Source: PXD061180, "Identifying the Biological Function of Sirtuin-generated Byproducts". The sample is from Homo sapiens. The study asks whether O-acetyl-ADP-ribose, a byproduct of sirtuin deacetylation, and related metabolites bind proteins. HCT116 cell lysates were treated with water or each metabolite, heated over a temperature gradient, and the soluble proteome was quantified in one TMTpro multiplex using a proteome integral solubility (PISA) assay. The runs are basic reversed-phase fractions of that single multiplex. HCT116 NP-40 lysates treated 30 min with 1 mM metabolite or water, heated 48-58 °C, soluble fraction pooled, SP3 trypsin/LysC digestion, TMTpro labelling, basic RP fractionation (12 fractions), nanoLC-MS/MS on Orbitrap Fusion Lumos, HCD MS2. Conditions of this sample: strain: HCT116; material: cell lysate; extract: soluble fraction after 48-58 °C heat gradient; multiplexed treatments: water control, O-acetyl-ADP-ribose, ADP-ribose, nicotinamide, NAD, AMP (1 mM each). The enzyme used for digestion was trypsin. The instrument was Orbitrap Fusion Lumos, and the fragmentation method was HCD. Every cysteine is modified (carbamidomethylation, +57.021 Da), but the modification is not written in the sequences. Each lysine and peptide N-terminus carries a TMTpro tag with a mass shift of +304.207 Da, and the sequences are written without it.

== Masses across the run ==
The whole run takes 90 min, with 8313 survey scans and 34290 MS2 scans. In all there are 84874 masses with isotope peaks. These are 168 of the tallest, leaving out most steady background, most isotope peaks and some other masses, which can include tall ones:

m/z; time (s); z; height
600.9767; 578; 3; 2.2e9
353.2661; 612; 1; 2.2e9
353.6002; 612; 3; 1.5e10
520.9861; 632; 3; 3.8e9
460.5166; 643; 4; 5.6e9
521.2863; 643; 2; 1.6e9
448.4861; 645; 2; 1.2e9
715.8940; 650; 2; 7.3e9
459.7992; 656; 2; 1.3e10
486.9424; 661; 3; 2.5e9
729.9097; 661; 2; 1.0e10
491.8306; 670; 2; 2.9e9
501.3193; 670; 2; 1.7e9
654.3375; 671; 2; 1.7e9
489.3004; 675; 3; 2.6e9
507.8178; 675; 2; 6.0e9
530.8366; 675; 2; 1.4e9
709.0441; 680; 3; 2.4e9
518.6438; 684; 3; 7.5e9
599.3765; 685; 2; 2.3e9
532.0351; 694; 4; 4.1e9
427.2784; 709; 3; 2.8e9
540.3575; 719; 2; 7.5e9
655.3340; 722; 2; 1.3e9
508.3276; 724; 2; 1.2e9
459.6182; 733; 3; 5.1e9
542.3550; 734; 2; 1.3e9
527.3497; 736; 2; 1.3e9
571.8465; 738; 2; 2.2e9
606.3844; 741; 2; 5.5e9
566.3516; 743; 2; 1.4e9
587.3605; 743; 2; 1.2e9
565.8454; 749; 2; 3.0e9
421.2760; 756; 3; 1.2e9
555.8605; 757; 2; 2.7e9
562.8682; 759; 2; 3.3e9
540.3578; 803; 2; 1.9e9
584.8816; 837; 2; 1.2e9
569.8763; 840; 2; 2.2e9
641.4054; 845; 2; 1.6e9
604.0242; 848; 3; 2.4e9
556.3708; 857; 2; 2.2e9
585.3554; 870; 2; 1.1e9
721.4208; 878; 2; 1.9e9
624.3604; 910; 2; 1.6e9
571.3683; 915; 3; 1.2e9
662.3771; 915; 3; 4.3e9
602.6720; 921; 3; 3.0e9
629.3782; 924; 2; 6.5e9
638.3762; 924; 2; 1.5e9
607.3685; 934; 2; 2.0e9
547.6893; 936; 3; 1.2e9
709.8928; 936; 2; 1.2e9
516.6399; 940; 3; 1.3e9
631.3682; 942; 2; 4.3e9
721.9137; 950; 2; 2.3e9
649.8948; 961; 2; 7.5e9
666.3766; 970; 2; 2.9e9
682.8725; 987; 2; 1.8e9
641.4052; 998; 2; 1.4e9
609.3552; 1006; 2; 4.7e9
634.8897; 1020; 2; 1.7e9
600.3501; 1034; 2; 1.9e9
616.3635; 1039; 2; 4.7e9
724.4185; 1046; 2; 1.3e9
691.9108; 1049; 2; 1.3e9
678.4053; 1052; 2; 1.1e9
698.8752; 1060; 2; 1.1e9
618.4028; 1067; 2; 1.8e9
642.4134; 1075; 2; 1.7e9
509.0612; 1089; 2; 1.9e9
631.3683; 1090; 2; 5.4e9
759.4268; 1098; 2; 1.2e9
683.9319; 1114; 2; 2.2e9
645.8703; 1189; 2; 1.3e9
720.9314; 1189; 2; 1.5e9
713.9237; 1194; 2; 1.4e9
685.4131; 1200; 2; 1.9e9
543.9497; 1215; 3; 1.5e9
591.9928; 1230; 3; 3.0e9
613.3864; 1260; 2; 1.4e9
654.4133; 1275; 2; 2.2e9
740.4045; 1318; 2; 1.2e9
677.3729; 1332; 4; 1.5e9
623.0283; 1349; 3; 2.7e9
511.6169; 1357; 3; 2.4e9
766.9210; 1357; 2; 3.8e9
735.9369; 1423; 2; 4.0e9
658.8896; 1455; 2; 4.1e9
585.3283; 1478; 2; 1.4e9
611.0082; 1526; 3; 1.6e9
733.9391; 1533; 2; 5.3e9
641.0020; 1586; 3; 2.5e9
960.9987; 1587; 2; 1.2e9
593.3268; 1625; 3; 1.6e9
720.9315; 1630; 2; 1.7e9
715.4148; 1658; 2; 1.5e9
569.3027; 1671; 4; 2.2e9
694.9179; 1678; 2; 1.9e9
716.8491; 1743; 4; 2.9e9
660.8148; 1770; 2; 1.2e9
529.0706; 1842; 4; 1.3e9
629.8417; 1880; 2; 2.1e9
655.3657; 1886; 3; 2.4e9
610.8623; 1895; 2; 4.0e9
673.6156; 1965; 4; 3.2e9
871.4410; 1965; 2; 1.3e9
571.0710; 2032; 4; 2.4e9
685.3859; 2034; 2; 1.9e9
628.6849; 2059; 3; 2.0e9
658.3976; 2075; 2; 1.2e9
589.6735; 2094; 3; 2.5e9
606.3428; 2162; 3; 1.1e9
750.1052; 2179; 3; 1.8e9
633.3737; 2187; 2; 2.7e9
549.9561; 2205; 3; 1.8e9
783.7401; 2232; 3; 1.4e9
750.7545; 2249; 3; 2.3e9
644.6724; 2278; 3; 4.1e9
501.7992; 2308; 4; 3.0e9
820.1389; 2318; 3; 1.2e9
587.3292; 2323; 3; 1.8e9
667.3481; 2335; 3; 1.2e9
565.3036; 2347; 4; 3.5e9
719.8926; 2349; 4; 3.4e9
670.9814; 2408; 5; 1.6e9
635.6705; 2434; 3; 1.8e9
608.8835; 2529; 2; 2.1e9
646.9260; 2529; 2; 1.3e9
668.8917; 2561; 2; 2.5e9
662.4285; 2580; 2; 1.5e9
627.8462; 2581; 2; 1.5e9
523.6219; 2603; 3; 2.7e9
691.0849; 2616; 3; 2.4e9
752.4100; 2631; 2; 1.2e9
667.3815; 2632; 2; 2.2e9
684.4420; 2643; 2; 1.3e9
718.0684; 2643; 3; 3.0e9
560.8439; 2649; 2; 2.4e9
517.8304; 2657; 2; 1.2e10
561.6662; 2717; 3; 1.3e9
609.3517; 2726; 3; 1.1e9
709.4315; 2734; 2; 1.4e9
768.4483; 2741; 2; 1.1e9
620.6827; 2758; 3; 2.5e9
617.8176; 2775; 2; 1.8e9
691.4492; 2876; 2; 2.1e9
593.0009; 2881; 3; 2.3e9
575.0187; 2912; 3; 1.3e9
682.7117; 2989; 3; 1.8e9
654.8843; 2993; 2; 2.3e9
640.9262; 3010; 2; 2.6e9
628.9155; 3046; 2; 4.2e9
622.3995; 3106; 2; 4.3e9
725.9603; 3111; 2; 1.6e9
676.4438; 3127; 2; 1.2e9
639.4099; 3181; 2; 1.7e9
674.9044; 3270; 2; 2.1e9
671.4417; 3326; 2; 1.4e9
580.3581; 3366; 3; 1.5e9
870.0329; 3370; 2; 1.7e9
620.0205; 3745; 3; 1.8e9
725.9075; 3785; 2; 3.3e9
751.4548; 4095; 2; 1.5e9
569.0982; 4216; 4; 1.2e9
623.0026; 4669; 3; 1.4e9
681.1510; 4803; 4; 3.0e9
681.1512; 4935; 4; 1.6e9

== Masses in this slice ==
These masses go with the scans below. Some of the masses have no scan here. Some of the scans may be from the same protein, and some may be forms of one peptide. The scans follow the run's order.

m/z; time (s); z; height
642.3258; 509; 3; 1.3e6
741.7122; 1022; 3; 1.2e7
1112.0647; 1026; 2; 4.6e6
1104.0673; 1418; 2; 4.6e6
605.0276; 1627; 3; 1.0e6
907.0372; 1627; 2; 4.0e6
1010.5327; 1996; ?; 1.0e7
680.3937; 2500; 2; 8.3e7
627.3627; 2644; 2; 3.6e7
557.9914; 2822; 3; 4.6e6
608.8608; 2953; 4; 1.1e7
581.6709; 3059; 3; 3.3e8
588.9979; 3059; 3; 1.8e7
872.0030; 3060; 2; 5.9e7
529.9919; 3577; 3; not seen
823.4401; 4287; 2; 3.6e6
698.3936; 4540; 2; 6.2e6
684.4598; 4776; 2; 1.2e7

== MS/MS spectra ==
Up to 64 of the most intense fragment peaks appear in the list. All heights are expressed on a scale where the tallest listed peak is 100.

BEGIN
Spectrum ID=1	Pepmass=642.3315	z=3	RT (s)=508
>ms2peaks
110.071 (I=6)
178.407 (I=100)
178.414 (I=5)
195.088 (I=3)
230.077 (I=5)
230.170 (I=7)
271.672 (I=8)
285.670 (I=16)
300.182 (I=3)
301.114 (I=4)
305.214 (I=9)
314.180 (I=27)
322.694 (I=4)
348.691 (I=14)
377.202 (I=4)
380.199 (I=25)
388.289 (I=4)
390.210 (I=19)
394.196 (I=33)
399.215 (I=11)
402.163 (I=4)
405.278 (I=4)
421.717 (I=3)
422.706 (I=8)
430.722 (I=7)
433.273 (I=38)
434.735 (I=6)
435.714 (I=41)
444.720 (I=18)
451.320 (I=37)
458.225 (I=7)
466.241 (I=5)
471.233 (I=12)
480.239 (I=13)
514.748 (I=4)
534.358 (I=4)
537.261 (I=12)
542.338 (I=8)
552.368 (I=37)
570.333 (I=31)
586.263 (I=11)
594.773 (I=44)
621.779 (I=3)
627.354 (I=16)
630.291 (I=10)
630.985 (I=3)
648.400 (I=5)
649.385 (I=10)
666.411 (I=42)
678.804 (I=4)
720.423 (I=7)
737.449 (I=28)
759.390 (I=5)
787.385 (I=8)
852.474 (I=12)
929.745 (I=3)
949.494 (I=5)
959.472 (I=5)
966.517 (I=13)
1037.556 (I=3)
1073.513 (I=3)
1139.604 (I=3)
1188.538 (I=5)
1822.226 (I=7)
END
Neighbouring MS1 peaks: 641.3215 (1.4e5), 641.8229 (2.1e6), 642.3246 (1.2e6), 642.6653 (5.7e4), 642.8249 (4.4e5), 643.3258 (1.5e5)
Best match: QHGCTANDANTK
P(correct): 99%
Source protein: ADP-ribosylation factor GTPase-activating protein 2 (ARFGAP2, Q8N6H7)
Ion assignments:
110.071: H immonium
195.088: int(HG)
230.077: int(ND)
285.670: b2++
301.114: int(AND)
305.214: tag ion
314.180: b3++
394.196: b4++
402.163: int(TAND)
405.278: a1+
433.273: b1+
435.714: b5-H2O++
444.720: b5++
451.320: y1+
471.233: b6-H2O++
480.239: b6++
534.358: y2-H2O+
537.261: b7++
542.338: a2+
552.368: y2+
570.333: b2+
586.263: b8-NH3++
594.773: b8++
621.779: b9-NH3++
627.354: b3+
630.291: b9++
648.400: y3-H2O+
649.385: y3-NH3+
666.411: y3+
678.804: b10-NH3++
720.423: y4-NH3+
737.449: y4+
759.390: a4+
787.385: b4+
852.474: y5+
949.494: y6-NH3+
959.472: b6+
966.517: y6+
1037.556: y7+
1073.513: b7+
1188.538: b8+

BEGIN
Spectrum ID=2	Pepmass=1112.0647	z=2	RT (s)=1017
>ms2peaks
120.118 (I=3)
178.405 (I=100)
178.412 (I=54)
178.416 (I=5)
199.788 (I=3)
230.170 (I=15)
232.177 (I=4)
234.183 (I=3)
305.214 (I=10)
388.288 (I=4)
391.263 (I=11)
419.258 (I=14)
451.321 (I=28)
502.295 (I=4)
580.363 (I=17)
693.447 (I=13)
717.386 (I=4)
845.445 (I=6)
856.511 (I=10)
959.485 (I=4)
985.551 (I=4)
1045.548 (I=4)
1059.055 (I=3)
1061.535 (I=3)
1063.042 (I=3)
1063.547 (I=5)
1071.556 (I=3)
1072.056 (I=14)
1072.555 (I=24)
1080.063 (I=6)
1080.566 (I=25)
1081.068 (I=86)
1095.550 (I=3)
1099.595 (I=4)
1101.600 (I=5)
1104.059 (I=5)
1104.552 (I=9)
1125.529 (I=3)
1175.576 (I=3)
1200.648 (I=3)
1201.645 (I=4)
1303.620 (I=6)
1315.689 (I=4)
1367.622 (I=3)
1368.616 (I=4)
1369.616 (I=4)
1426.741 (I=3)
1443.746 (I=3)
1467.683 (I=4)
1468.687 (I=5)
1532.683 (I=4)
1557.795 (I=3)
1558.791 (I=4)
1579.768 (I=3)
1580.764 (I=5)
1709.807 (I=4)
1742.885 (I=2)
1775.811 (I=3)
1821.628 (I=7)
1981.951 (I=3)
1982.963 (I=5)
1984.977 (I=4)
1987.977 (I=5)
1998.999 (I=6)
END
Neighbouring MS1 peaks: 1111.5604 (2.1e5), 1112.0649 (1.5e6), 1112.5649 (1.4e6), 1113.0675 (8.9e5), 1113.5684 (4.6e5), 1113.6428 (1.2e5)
Best match: NM[Oxidation]TNQNTNEYLEK
P(correct): 99%
Source protein: Histone deacetylase 1 (HDAC1, Q13547)
Ion assignments:
305.214: tag ion
391.263: a1+
419.258: b1+
451.321: y1+
502.295: b2-CH4SO+
580.363: y2+
693.447: y3+
717.386: b4-CH4SO+
845.445: b5-CH4SO+
856.511: y4+
959.485: b6-CH4SO+
985.551: y5+
1080.063: prec-CH4SO++
1099.595: y6+
1200.648: y7+
1201.645: y7+ isotope
1303.620: b9-CH4SO+
1367.622: b9+
1368.616: b9+ isotope
1369.616: b9+ 2nd isotope
1579.768: b11-CH4SO+
1580.764: b11-CH4SO+ isotope

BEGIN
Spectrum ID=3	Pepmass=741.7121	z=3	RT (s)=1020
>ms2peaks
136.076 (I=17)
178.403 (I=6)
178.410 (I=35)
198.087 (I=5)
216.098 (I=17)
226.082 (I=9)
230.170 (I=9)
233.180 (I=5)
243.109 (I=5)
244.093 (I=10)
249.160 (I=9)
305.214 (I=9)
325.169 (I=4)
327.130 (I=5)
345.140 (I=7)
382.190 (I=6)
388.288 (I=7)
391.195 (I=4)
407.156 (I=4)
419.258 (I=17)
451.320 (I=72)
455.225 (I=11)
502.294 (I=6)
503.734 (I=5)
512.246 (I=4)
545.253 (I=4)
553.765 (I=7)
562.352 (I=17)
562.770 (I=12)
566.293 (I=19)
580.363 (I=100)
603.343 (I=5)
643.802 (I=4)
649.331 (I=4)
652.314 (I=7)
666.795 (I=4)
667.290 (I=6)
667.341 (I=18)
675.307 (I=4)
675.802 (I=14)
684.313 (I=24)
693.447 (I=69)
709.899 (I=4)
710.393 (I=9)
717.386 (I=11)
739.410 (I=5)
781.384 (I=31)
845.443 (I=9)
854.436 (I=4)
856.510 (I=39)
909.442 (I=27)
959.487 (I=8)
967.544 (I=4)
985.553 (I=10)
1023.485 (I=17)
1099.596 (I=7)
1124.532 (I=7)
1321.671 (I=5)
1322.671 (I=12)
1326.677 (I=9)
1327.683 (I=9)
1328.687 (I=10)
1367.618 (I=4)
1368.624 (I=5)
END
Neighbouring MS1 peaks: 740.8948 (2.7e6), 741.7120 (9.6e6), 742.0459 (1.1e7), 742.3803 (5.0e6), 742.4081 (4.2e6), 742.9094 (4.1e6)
Same neutral mass as scan 2, in a different charge state and at about the same time. Recurring here: scan 2's b1+, b9+, y1+, y2+, y3+, y4+, y5+ and y6+.
Best match: NM[Oxidation]TNQNTNEYLEK
P(correct): 99%
Source protein: Histone deacetylase 1 (HDAC1, Q13547)
Ion assignments:
136.076: Y immonium
198.087: int(TN-H2O)
216.098: int(TN)
226.082: int(NE-H2O)
243.109: int(NQ)
244.093: int(NE)
305.214: tag ion
327.130: int(TNE-H2O)
345.140: int(TNE)
407.156: int(NEY)
419.258: b1+
451.320: y1+
502.294: b2-CH4SO+
562.352: y2-H2O+
566.293: b2+
580.363: y2+
603.343: b3-CH4SO+
649.331: b3-H2O+
667.341: b3+
693.447: y3+
717.386: b4-CH4SO+
781.384: b4+
845.443: b5-CH4SO+
856.510: y4+
909.442: b5+
959.487: b6-CH4SO+
967.544: y5-H2O+
985.553: y5+
1023.485: b6+
1099.596: y6+
1124.532: b7+
1367.618: b9+
1368.624: b9+ isotope

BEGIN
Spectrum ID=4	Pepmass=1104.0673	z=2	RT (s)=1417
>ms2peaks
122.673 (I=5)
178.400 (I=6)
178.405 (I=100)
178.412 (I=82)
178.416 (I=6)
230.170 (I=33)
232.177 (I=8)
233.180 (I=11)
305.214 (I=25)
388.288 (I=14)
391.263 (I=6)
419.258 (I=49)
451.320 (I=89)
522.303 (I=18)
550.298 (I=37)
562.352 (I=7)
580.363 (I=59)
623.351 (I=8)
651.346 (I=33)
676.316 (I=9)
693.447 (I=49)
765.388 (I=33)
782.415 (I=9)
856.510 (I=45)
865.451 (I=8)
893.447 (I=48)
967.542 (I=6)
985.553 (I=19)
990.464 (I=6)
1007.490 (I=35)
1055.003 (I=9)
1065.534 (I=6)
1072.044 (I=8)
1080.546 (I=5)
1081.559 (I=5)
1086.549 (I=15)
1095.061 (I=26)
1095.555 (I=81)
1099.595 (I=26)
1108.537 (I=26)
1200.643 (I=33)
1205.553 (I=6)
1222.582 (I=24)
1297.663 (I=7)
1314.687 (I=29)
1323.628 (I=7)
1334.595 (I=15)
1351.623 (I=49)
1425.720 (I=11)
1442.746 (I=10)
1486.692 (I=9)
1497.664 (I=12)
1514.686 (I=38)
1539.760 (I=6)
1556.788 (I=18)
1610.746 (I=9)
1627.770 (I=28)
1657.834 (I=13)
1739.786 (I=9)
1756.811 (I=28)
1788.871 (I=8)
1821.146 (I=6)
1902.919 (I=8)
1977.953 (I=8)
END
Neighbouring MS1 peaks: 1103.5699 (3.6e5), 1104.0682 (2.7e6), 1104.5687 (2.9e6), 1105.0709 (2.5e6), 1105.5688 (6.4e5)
Compared with scan 3, this peptide measures about 15.99 Da lighter. The peaks in common include that scan's b1+, y1+, y2+, y3+, y4+, y5+ and y6+. Shifted by that mass: that scan's b2+ to 550.298, b3+ to 651.346, b4+ to 765.388, b5+ to 893.447, b6+ to 1007.490.
Best match: NMTNQNTNEYLEK
P(correct): 99%
Source protein: Histone deacetylase 1 (HDAC1, Q13547)
Ion assignments:
305.214: tag ion
391.263: a1+
419.258: b1+
451.320: y1+
522.303: a2+
550.298: b2+
562.352: y2-H2O+
580.363: y2+
623.351: a3+
651.346: b3+
693.447: y3+
765.388: b4+
856.510: y4+
865.451: a5+
893.447: b5+
967.542: y5-H2O+
985.553: y5+
990.464: b6-NH3+
1007.490: b6+
1080.546: a7+
1095.061: prec-H2O++
1095.555: prec-NH3++
1099.595: y6+
1108.537: b7+
1200.643: y7+
1205.553: b8-NH3+
1222.582: b8+
1297.663: y8-NH3+
1314.687: y8+
1323.628: a9+
1334.595: b9-NH3+
1351.623: b9+
1425.720: y9-NH3+
1442.746: y9+
1486.692: a10+
1497.664: b10-NH3+
1514.686: b10+
1539.760: y10-NH3+
1556.788: y10+
1610.746: b11-NH3+
1627.770: b11+
1657.834: y11+
1739.786: b12-NH3+
1756.811: b12+
1788.871: y12+

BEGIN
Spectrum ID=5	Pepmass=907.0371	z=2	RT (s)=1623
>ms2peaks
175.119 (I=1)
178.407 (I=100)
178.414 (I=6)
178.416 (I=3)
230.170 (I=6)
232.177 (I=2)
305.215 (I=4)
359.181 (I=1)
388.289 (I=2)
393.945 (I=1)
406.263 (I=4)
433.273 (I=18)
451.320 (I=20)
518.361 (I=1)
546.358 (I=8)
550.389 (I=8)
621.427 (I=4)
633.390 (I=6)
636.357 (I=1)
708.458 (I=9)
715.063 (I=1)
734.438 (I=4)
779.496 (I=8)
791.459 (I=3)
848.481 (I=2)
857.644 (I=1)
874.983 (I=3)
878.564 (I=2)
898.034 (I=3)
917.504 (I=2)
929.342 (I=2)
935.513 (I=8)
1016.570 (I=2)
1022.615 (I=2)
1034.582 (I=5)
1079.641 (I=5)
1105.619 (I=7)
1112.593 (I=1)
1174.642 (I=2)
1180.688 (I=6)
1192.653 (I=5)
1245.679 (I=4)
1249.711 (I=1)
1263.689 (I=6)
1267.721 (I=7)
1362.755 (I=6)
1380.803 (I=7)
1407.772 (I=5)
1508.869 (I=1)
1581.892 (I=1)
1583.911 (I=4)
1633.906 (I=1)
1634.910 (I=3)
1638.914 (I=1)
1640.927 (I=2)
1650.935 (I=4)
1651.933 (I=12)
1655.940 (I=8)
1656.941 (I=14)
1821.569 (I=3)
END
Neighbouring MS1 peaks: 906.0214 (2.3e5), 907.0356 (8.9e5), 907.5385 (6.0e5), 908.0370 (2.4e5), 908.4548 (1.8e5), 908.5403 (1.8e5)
Best match: QLSTGGSVASAVK
P(correct): 99%
Source protein: Histone deacetylase 1 (HDAC1, Q13547)
Ion assignments:
305.215: tag ion
433.273: b1+
451.320: y1+
518.361: a2+
546.358: b2+
550.389: y2+
621.427: y3+
633.390: b3+
708.458: y4+
734.438: b4+
779.496: y5+
791.459: b5+
848.481: b6+
878.564: y6+
898.034: prec-H2O++
917.504: b7-H2O+
935.513: b7+
1016.570: b8-H2O+
1022.615: y8+
1034.582: b8+
1079.641: y9+
1105.619: b9+
1174.642: b10-H2O+
1180.688: y10+
1192.653: b10+
1245.679: b11-H2O+
1249.711: y11-H2O+
1263.689: b11+
1267.721: y11+
1362.755: b12+
1380.803: y12+

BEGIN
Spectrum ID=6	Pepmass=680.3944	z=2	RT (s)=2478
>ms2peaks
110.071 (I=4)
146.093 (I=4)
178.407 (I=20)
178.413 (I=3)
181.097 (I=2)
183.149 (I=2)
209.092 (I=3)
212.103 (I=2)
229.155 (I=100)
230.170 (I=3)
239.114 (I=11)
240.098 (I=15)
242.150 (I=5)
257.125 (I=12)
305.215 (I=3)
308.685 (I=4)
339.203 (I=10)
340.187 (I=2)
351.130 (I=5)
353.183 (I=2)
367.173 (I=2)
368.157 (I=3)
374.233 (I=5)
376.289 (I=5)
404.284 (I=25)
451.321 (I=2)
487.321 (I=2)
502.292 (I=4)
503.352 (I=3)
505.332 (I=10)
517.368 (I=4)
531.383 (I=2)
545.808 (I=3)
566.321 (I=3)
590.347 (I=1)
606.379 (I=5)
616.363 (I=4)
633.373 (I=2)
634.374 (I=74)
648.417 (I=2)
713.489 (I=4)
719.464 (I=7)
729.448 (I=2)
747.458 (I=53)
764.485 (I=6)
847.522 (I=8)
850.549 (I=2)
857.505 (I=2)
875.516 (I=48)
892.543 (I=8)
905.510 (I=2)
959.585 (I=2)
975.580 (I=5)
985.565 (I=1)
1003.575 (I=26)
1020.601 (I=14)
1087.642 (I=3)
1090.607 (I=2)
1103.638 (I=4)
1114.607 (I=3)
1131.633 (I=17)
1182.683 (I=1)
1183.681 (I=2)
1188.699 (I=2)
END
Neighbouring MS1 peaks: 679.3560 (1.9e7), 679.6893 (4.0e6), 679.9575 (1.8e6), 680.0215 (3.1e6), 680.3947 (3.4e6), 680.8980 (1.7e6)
Best match: VTELQQQPL
P(correct): 99%
Source protein: Leucine-rich repeat-containing protein 59 (LRRC59, Q96AG4)
Ion assignments:
229.155: y2+
242.150: int(LQ)
257.125: int(QQ)
305.215: tag ion
339.203: y3-H2O+
340.187: y3-NH3+
376.289: a1+
404.284: b1+
487.321: b2-H2O+
505.332: b2+
606.379: a3+
616.363: b3-H2O+
634.374: b3+
719.464: a4+
729.448: b4-H2O+
747.458: b4+
847.522: a5+
857.505: b5-H2O+
875.516: b5+
975.580: a6+
985.565: b6-H2O+
1003.575: b6+
1103.638: a7+
1114.607: b7-NH3+
1131.633: b7+

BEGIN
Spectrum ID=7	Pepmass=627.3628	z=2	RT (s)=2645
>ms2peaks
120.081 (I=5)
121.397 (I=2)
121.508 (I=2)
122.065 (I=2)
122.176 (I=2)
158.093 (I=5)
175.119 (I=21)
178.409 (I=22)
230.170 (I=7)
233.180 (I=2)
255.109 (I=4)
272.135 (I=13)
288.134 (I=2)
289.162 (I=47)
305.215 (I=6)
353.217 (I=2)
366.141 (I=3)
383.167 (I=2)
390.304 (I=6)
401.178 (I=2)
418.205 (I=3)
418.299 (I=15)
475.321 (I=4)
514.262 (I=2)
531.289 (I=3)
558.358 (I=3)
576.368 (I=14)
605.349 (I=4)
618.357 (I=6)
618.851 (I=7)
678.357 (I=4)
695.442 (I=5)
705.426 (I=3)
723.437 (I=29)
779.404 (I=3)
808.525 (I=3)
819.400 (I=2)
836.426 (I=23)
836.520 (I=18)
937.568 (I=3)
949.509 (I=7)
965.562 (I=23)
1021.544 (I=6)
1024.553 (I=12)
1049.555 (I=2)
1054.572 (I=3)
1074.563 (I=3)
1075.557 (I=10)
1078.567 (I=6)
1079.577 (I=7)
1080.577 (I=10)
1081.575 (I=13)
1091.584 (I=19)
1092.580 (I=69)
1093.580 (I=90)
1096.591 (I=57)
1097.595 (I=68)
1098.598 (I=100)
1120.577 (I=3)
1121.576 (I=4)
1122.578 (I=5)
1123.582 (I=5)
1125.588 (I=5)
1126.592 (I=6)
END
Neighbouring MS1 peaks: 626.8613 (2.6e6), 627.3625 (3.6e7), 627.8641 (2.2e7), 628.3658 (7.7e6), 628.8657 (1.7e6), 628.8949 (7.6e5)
Best match: LGTFLENR
P(correct): 99%
Source protein: Histone acetyltransferase p300 (EP300, Q09472)
Ion assignments:
120.081: F immonium
158.093: y1-NH3+
175.119: y1+
272.135: y2-NH3+
289.162: y2+
305.215: tag ion
390.304: a1+
401.178: y3-NH3+
418.205: y3+
418.299: b1+
475.321: b2+
514.262: y4-NH3+
531.289: y4+
558.358: b3-H2O+
576.368: b3+
618.357: prec-H2O++
618.851: prec-NH3++
678.357: y5+
695.442: a4+
705.426: b4-H2O+
723.437: b4+
779.404: y6+
808.525: a5+
819.400: y7-NH3+
836.426: y7+
836.520: b5+
937.568: a6+
965.562: b6+

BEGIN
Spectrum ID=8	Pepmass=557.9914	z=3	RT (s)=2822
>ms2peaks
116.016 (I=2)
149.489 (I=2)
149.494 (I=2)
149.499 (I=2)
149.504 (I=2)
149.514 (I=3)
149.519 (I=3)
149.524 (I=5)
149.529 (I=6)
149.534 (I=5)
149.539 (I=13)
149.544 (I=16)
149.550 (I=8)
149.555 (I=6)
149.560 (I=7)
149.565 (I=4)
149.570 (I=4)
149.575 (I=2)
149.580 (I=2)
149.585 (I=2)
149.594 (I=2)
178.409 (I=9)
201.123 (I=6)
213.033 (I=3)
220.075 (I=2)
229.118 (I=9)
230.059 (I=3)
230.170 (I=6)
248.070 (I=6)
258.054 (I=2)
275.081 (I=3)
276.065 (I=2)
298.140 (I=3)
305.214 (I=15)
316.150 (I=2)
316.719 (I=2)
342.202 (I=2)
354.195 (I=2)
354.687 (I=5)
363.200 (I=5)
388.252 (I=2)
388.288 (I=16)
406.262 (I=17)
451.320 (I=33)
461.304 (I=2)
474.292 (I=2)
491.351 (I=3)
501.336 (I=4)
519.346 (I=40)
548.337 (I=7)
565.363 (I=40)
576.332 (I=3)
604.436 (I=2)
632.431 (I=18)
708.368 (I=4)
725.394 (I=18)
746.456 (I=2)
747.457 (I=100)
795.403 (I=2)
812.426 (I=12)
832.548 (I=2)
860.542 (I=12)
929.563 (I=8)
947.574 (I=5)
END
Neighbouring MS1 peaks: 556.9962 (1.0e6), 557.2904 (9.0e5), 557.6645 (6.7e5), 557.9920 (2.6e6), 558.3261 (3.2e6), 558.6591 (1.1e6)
Best match: TILDLSCNK
P(correct): 99%
Source protein: Leucine-rich repeat-containing protein 59 (LRRC59, Q96AG4)
Ion assignments:
201.123: int(LS)
220.075: int(SC-CO)
229.118: int(LD)
230.059: int(SC-H2O)
248.070: int(SC)
275.081: int(CN)
298.140: int(DLS-H2O)
305.214: tag ion
316.150: int(DLS)
342.202: int(ILD)
354.687: y3-NH3++
363.200: y3++
406.262: b1+
451.320: y1+
491.351: a2+
501.336: b2-H2O+
519.346: b2+
548.337: y2-NH3+
565.363: y2+
604.436: a3+
632.431: b3+
708.368: y3-NH3+
725.394: y3+
747.457: b4+
795.403: y4-NH3+
812.426: y4+
832.548: a5+
860.542: b5+
929.563: b6-H2O+
947.574: b6+

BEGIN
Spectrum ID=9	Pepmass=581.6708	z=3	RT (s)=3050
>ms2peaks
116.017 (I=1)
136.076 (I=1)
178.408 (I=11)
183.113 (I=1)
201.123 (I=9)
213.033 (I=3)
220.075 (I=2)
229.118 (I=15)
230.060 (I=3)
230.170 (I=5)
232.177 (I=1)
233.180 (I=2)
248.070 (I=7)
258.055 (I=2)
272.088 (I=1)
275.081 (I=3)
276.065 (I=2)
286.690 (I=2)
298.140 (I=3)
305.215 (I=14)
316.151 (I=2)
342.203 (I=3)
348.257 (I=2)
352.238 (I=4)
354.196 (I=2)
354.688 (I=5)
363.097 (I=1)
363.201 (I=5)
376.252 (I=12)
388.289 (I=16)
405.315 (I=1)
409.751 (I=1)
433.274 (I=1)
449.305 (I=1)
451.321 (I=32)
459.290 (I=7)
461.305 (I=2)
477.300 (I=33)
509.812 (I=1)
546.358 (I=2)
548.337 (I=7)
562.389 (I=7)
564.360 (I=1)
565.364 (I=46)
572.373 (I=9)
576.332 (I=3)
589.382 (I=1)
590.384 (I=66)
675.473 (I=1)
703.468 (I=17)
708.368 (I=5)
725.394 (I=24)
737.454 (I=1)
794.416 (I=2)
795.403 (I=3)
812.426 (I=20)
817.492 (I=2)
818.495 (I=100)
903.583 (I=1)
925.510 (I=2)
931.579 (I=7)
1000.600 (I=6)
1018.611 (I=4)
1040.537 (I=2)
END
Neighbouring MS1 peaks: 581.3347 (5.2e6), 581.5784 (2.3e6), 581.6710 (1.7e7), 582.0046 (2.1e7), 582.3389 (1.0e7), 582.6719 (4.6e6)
Compared with scan 8, this peptide measures about 71.04 Da heavier. Recurring here: scan 8's y1+, y2+, y3+, y3++ and y4+. Shifted by that mass: that scan's b1+ to 477.300 (b2+ here), b2+ to 590.384 (b3+ here), b3+ to 703.468 (b4+ here), b4+ to 818.495 (b5+ here), b5+ to 931.579 (b6+ here).
Best match: ATILDLSCNK
P(correct): 99%
Source protein: Leucine-rich repeat-containing protein 59 (LRRC59, Q96AG4)
Ion assignments:
183.113: int(LS-H2O)
201.123: int(LS)
220.075: int(SC-CO)
229.118: int(LD)
230.060: int(SC-H2O)
248.070: int(SC)
275.081: int(CN)
298.140: int(DLS-H2O)
305.215: tag ion
316.151: int(DLS)
342.203: int(ILD)
348.257: a1+
354.688: y3-NH3++
363.201: y3++
376.252: b1+
449.305: a2+
451.321: y1+
459.290: b2-H2O+
477.300: b2+
548.337: y2-NH3+
562.389: a3+
565.364: y2+
572.373: b3-H2O+
590.384: b3+
675.473: a4+
703.468: b4+
708.368: y3-NH3+
725.394: y3+
794.416: y4-H2O+
795.403: y4-NH3+
812.426: y4+
818.495: b5+
903.583: a6+
925.510: y5+
931.579: b6+
1000.600: b7-H2O+
1018.611: b7+
1040.537: y6+

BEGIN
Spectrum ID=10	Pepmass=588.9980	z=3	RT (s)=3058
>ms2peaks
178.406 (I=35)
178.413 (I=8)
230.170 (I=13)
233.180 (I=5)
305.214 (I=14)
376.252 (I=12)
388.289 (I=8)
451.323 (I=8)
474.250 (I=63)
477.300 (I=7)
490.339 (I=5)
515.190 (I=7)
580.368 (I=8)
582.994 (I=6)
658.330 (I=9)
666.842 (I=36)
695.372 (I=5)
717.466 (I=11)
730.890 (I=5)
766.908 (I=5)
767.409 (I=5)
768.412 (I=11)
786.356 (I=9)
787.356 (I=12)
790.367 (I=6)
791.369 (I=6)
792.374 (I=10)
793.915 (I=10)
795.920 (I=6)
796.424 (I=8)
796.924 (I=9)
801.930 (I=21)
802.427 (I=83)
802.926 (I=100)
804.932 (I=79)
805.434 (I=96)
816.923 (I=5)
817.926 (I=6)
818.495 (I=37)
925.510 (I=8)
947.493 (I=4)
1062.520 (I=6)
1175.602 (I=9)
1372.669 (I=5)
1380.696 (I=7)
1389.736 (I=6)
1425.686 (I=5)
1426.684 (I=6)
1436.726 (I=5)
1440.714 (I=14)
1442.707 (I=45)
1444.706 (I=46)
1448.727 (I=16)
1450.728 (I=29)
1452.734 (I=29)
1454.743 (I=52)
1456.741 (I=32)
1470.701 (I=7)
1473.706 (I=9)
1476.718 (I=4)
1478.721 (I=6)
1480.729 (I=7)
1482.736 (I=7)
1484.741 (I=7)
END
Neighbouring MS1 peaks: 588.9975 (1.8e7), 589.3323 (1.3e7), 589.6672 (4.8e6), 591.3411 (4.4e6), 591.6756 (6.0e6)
Best match: not identified

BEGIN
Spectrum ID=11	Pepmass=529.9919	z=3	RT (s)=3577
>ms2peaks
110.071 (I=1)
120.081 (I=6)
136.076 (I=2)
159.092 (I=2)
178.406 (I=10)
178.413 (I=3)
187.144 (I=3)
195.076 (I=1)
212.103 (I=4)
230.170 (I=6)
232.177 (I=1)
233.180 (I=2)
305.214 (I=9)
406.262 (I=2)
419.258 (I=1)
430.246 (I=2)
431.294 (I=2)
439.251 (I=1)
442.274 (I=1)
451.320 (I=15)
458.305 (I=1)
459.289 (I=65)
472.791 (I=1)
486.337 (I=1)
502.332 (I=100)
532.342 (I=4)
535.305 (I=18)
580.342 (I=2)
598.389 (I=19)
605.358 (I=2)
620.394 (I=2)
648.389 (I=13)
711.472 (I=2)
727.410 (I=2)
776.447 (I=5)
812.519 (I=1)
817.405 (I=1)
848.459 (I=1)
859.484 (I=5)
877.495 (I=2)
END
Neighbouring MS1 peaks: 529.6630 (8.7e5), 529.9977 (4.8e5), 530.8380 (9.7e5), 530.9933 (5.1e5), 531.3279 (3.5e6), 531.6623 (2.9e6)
Best match: TEIQTLFK
P(correct): 99%
Source protein: ADP-ribosylation factor GTPase-activating protein 2 (ARFGAP2, Q8N6H7)
Ion assignments:
120.081: F immonium
305.214: tag ion
406.262: b1+
451.320: y1+
535.305: b2+
598.389: y2+
620.394: a3+
648.389: b3+
711.472: y3+
776.447: b4+
812.519: y4+
859.484: b5-H2O+
877.495: b5+

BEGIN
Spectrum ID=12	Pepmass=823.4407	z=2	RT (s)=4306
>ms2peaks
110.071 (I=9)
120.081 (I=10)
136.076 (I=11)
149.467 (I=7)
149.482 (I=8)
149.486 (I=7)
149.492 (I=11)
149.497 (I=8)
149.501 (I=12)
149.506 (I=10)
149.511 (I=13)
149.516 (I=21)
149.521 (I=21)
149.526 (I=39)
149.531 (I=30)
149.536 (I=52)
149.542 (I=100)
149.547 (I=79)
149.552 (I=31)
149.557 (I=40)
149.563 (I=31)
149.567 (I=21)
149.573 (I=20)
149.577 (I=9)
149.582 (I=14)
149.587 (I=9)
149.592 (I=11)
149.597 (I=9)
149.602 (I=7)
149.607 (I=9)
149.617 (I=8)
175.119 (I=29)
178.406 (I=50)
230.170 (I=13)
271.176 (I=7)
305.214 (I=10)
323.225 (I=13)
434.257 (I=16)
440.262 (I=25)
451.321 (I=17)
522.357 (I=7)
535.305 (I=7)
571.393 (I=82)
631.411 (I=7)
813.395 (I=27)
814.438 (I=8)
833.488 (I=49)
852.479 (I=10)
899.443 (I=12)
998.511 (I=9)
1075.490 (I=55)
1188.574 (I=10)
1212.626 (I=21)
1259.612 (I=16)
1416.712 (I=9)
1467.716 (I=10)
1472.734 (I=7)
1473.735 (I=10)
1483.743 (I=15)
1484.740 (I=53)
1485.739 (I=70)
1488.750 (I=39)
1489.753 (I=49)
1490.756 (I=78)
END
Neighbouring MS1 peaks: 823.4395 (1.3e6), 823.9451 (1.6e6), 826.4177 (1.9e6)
Best match: ETYDFDIAVLR
P(correct): 99%
Source protein: Coagulation factor X (F10, P00742)
Ion assignments:
120.081: F immonium
136.076: Y immonium
175.119: y1+
271.176: y2-NH3+
305.214: tag ion
434.257: b1+
535.305: b2+
571.393: y5+
813.395: b4+
814.438: prec-H2O++
833.488: y7+
1075.490: b6+
1188.574: b7+
1212.626: y10+
1259.612: b8+

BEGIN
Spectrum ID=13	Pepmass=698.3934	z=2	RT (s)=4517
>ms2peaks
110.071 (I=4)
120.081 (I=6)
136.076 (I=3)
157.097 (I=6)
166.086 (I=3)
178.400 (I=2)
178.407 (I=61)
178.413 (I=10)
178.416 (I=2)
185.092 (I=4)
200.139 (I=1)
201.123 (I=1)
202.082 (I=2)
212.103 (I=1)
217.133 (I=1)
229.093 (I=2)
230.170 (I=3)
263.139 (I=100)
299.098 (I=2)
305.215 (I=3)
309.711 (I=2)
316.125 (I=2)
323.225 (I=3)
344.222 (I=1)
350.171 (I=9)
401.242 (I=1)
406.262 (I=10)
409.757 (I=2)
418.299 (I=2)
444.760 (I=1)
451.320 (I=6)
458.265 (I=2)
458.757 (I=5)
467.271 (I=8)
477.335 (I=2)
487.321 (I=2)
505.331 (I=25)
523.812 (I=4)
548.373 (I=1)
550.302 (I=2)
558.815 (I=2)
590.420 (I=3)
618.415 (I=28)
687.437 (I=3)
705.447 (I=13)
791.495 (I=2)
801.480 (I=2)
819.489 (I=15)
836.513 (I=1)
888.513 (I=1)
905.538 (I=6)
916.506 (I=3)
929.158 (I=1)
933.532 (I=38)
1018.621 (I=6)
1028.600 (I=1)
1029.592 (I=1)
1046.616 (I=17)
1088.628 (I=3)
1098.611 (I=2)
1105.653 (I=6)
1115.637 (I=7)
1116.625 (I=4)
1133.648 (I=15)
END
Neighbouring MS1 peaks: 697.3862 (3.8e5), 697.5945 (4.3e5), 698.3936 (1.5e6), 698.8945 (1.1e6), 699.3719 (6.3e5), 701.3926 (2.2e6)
Best match: TVLSNNLSPF
P(correct): 99%
Source protein: Histone acetyltransferase p300 (EP300, Q09472)
Ion assignments:
120.081: F immonium
157.097: int(SP-CO)
166.086: y1+
185.092: int(SP)
201.123: int(LS)
202.082: int(SN)
229.093: int(NN)
263.139: y2+
305.215: tag ion
316.125: int(SNN)
350.171: y3+
406.262: b1+
477.335: a2+
487.321: b2-H2O+
505.331: b2+
590.420: a3+
618.415: b3+
687.437: b4-H2O+
705.447: b4+
791.495: a5+
801.480: b5-H2O+
819.489: b5+
905.538: a6+
916.506: b6-NH3+
933.532: b6+
1018.621: a7+
1028.600: b7-H2O+
1029.592: b7-NH3+
1046.616: b7+
1105.653: a8+
1115.637: b8-H2O+
1116.625: b8-NH3+
1133.648: b8+

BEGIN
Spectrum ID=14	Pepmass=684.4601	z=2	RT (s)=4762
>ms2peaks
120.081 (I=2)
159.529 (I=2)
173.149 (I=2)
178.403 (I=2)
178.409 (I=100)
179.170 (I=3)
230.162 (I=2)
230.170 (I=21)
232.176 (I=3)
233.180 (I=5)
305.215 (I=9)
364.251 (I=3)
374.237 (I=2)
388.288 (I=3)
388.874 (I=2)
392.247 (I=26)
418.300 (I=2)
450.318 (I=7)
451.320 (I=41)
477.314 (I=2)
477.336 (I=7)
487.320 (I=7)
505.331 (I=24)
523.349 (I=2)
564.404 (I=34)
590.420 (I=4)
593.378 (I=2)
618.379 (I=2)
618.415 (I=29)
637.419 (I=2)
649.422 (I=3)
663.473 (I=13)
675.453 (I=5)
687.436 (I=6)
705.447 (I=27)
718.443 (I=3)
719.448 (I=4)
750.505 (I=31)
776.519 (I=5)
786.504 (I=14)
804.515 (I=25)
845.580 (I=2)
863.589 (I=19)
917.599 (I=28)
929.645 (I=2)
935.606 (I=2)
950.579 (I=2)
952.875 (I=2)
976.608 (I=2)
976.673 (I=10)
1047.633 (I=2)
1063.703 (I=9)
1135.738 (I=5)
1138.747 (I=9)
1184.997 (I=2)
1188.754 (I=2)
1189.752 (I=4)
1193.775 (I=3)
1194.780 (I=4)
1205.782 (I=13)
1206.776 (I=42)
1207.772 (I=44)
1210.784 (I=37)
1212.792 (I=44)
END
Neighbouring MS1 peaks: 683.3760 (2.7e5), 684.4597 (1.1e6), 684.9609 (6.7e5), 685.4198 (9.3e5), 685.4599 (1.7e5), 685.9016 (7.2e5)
Best match: SILSVLK
P(correct): 99%
Source protein: NAD(P)H-hydrate epimerase (NAXE, Q8NCW5) (or a close relative)
Ion assignments:
305.215: tag ion
364.251: a1+
392.247: b1+
451.320: y1+
477.336: a2+
487.320: b2-H2O+
505.331: b2+
564.404: y2+
590.420: a3+
618.415: b3+
663.473: y3+
675.453: prec-H2O++
687.436: b4-H2O+
705.447: b4+
750.505: y4+
776.519: a5+
786.504: b5-H2O+
804.515: b5+
845.580: y5-H2O+
863.589: y5+
917.599: b6+
976.673: y6+

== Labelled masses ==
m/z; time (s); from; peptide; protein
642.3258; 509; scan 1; QHGCTANDANTK; ARFGAP2
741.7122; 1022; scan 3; NM[Oxidation]TNQNTNEYLEK; HDAC1
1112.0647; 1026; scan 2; NM[Oxidation]TNQNTNEYLEK; HDAC1
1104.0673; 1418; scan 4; NMTNQNTNEYLEK; HDAC1
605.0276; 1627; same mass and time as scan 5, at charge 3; QLSTGGSVASAVK; HDAC1
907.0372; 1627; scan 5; QLSTGGSVASAVK; HDAC1
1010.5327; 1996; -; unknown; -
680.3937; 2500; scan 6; VTELQQQPL; LRRC59
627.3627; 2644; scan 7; LGTFLENR; EP300
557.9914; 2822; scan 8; TILDLSCNK; LRRC59
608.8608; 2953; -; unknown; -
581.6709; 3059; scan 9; ATILDLSCNK; LRRC59
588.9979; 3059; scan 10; unknown; -
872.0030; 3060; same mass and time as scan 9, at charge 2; ATILDLSCNK; LRRC59
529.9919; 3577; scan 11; TEIQTLFK; ARFGAP2
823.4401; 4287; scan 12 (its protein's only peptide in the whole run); ETYDFDIAVLR; F10 (rests on one peptide)
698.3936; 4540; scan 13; TVLSNNLSPF; EP300
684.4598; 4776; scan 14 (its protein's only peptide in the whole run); SILSVLK; NAXE (or a close relative) (rests on one peptide)

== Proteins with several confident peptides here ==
- Scans 1 and 11: 2 peptides of ADP-ribosylation factor GTPase-activating protein 2 (ARFGAP2, Q8N6H7). These scans cover residues 8-15 and 94-105 of its 521 residues.
- Scans 2, 3, 4 and 5: 2 peptides of Histone deacetylase 1 (HDAC1, Q13547). These scans cover residues 111-123 and 349-361 of its 482 residues.
- Scans 6, 8 and 9: 3 peptides of Leucine-rich repeat-containing protein 59 (LRRC59, Q96AG4). These scans cover residues 41-50 and 268-276 of its 307 residues.
- Scans 7 and 13: 2 peptides of Histone acetyltransferase p300 (EP300, Q09472). These scans cover residues 278-287 and 1298-1305 of its 2414 residues.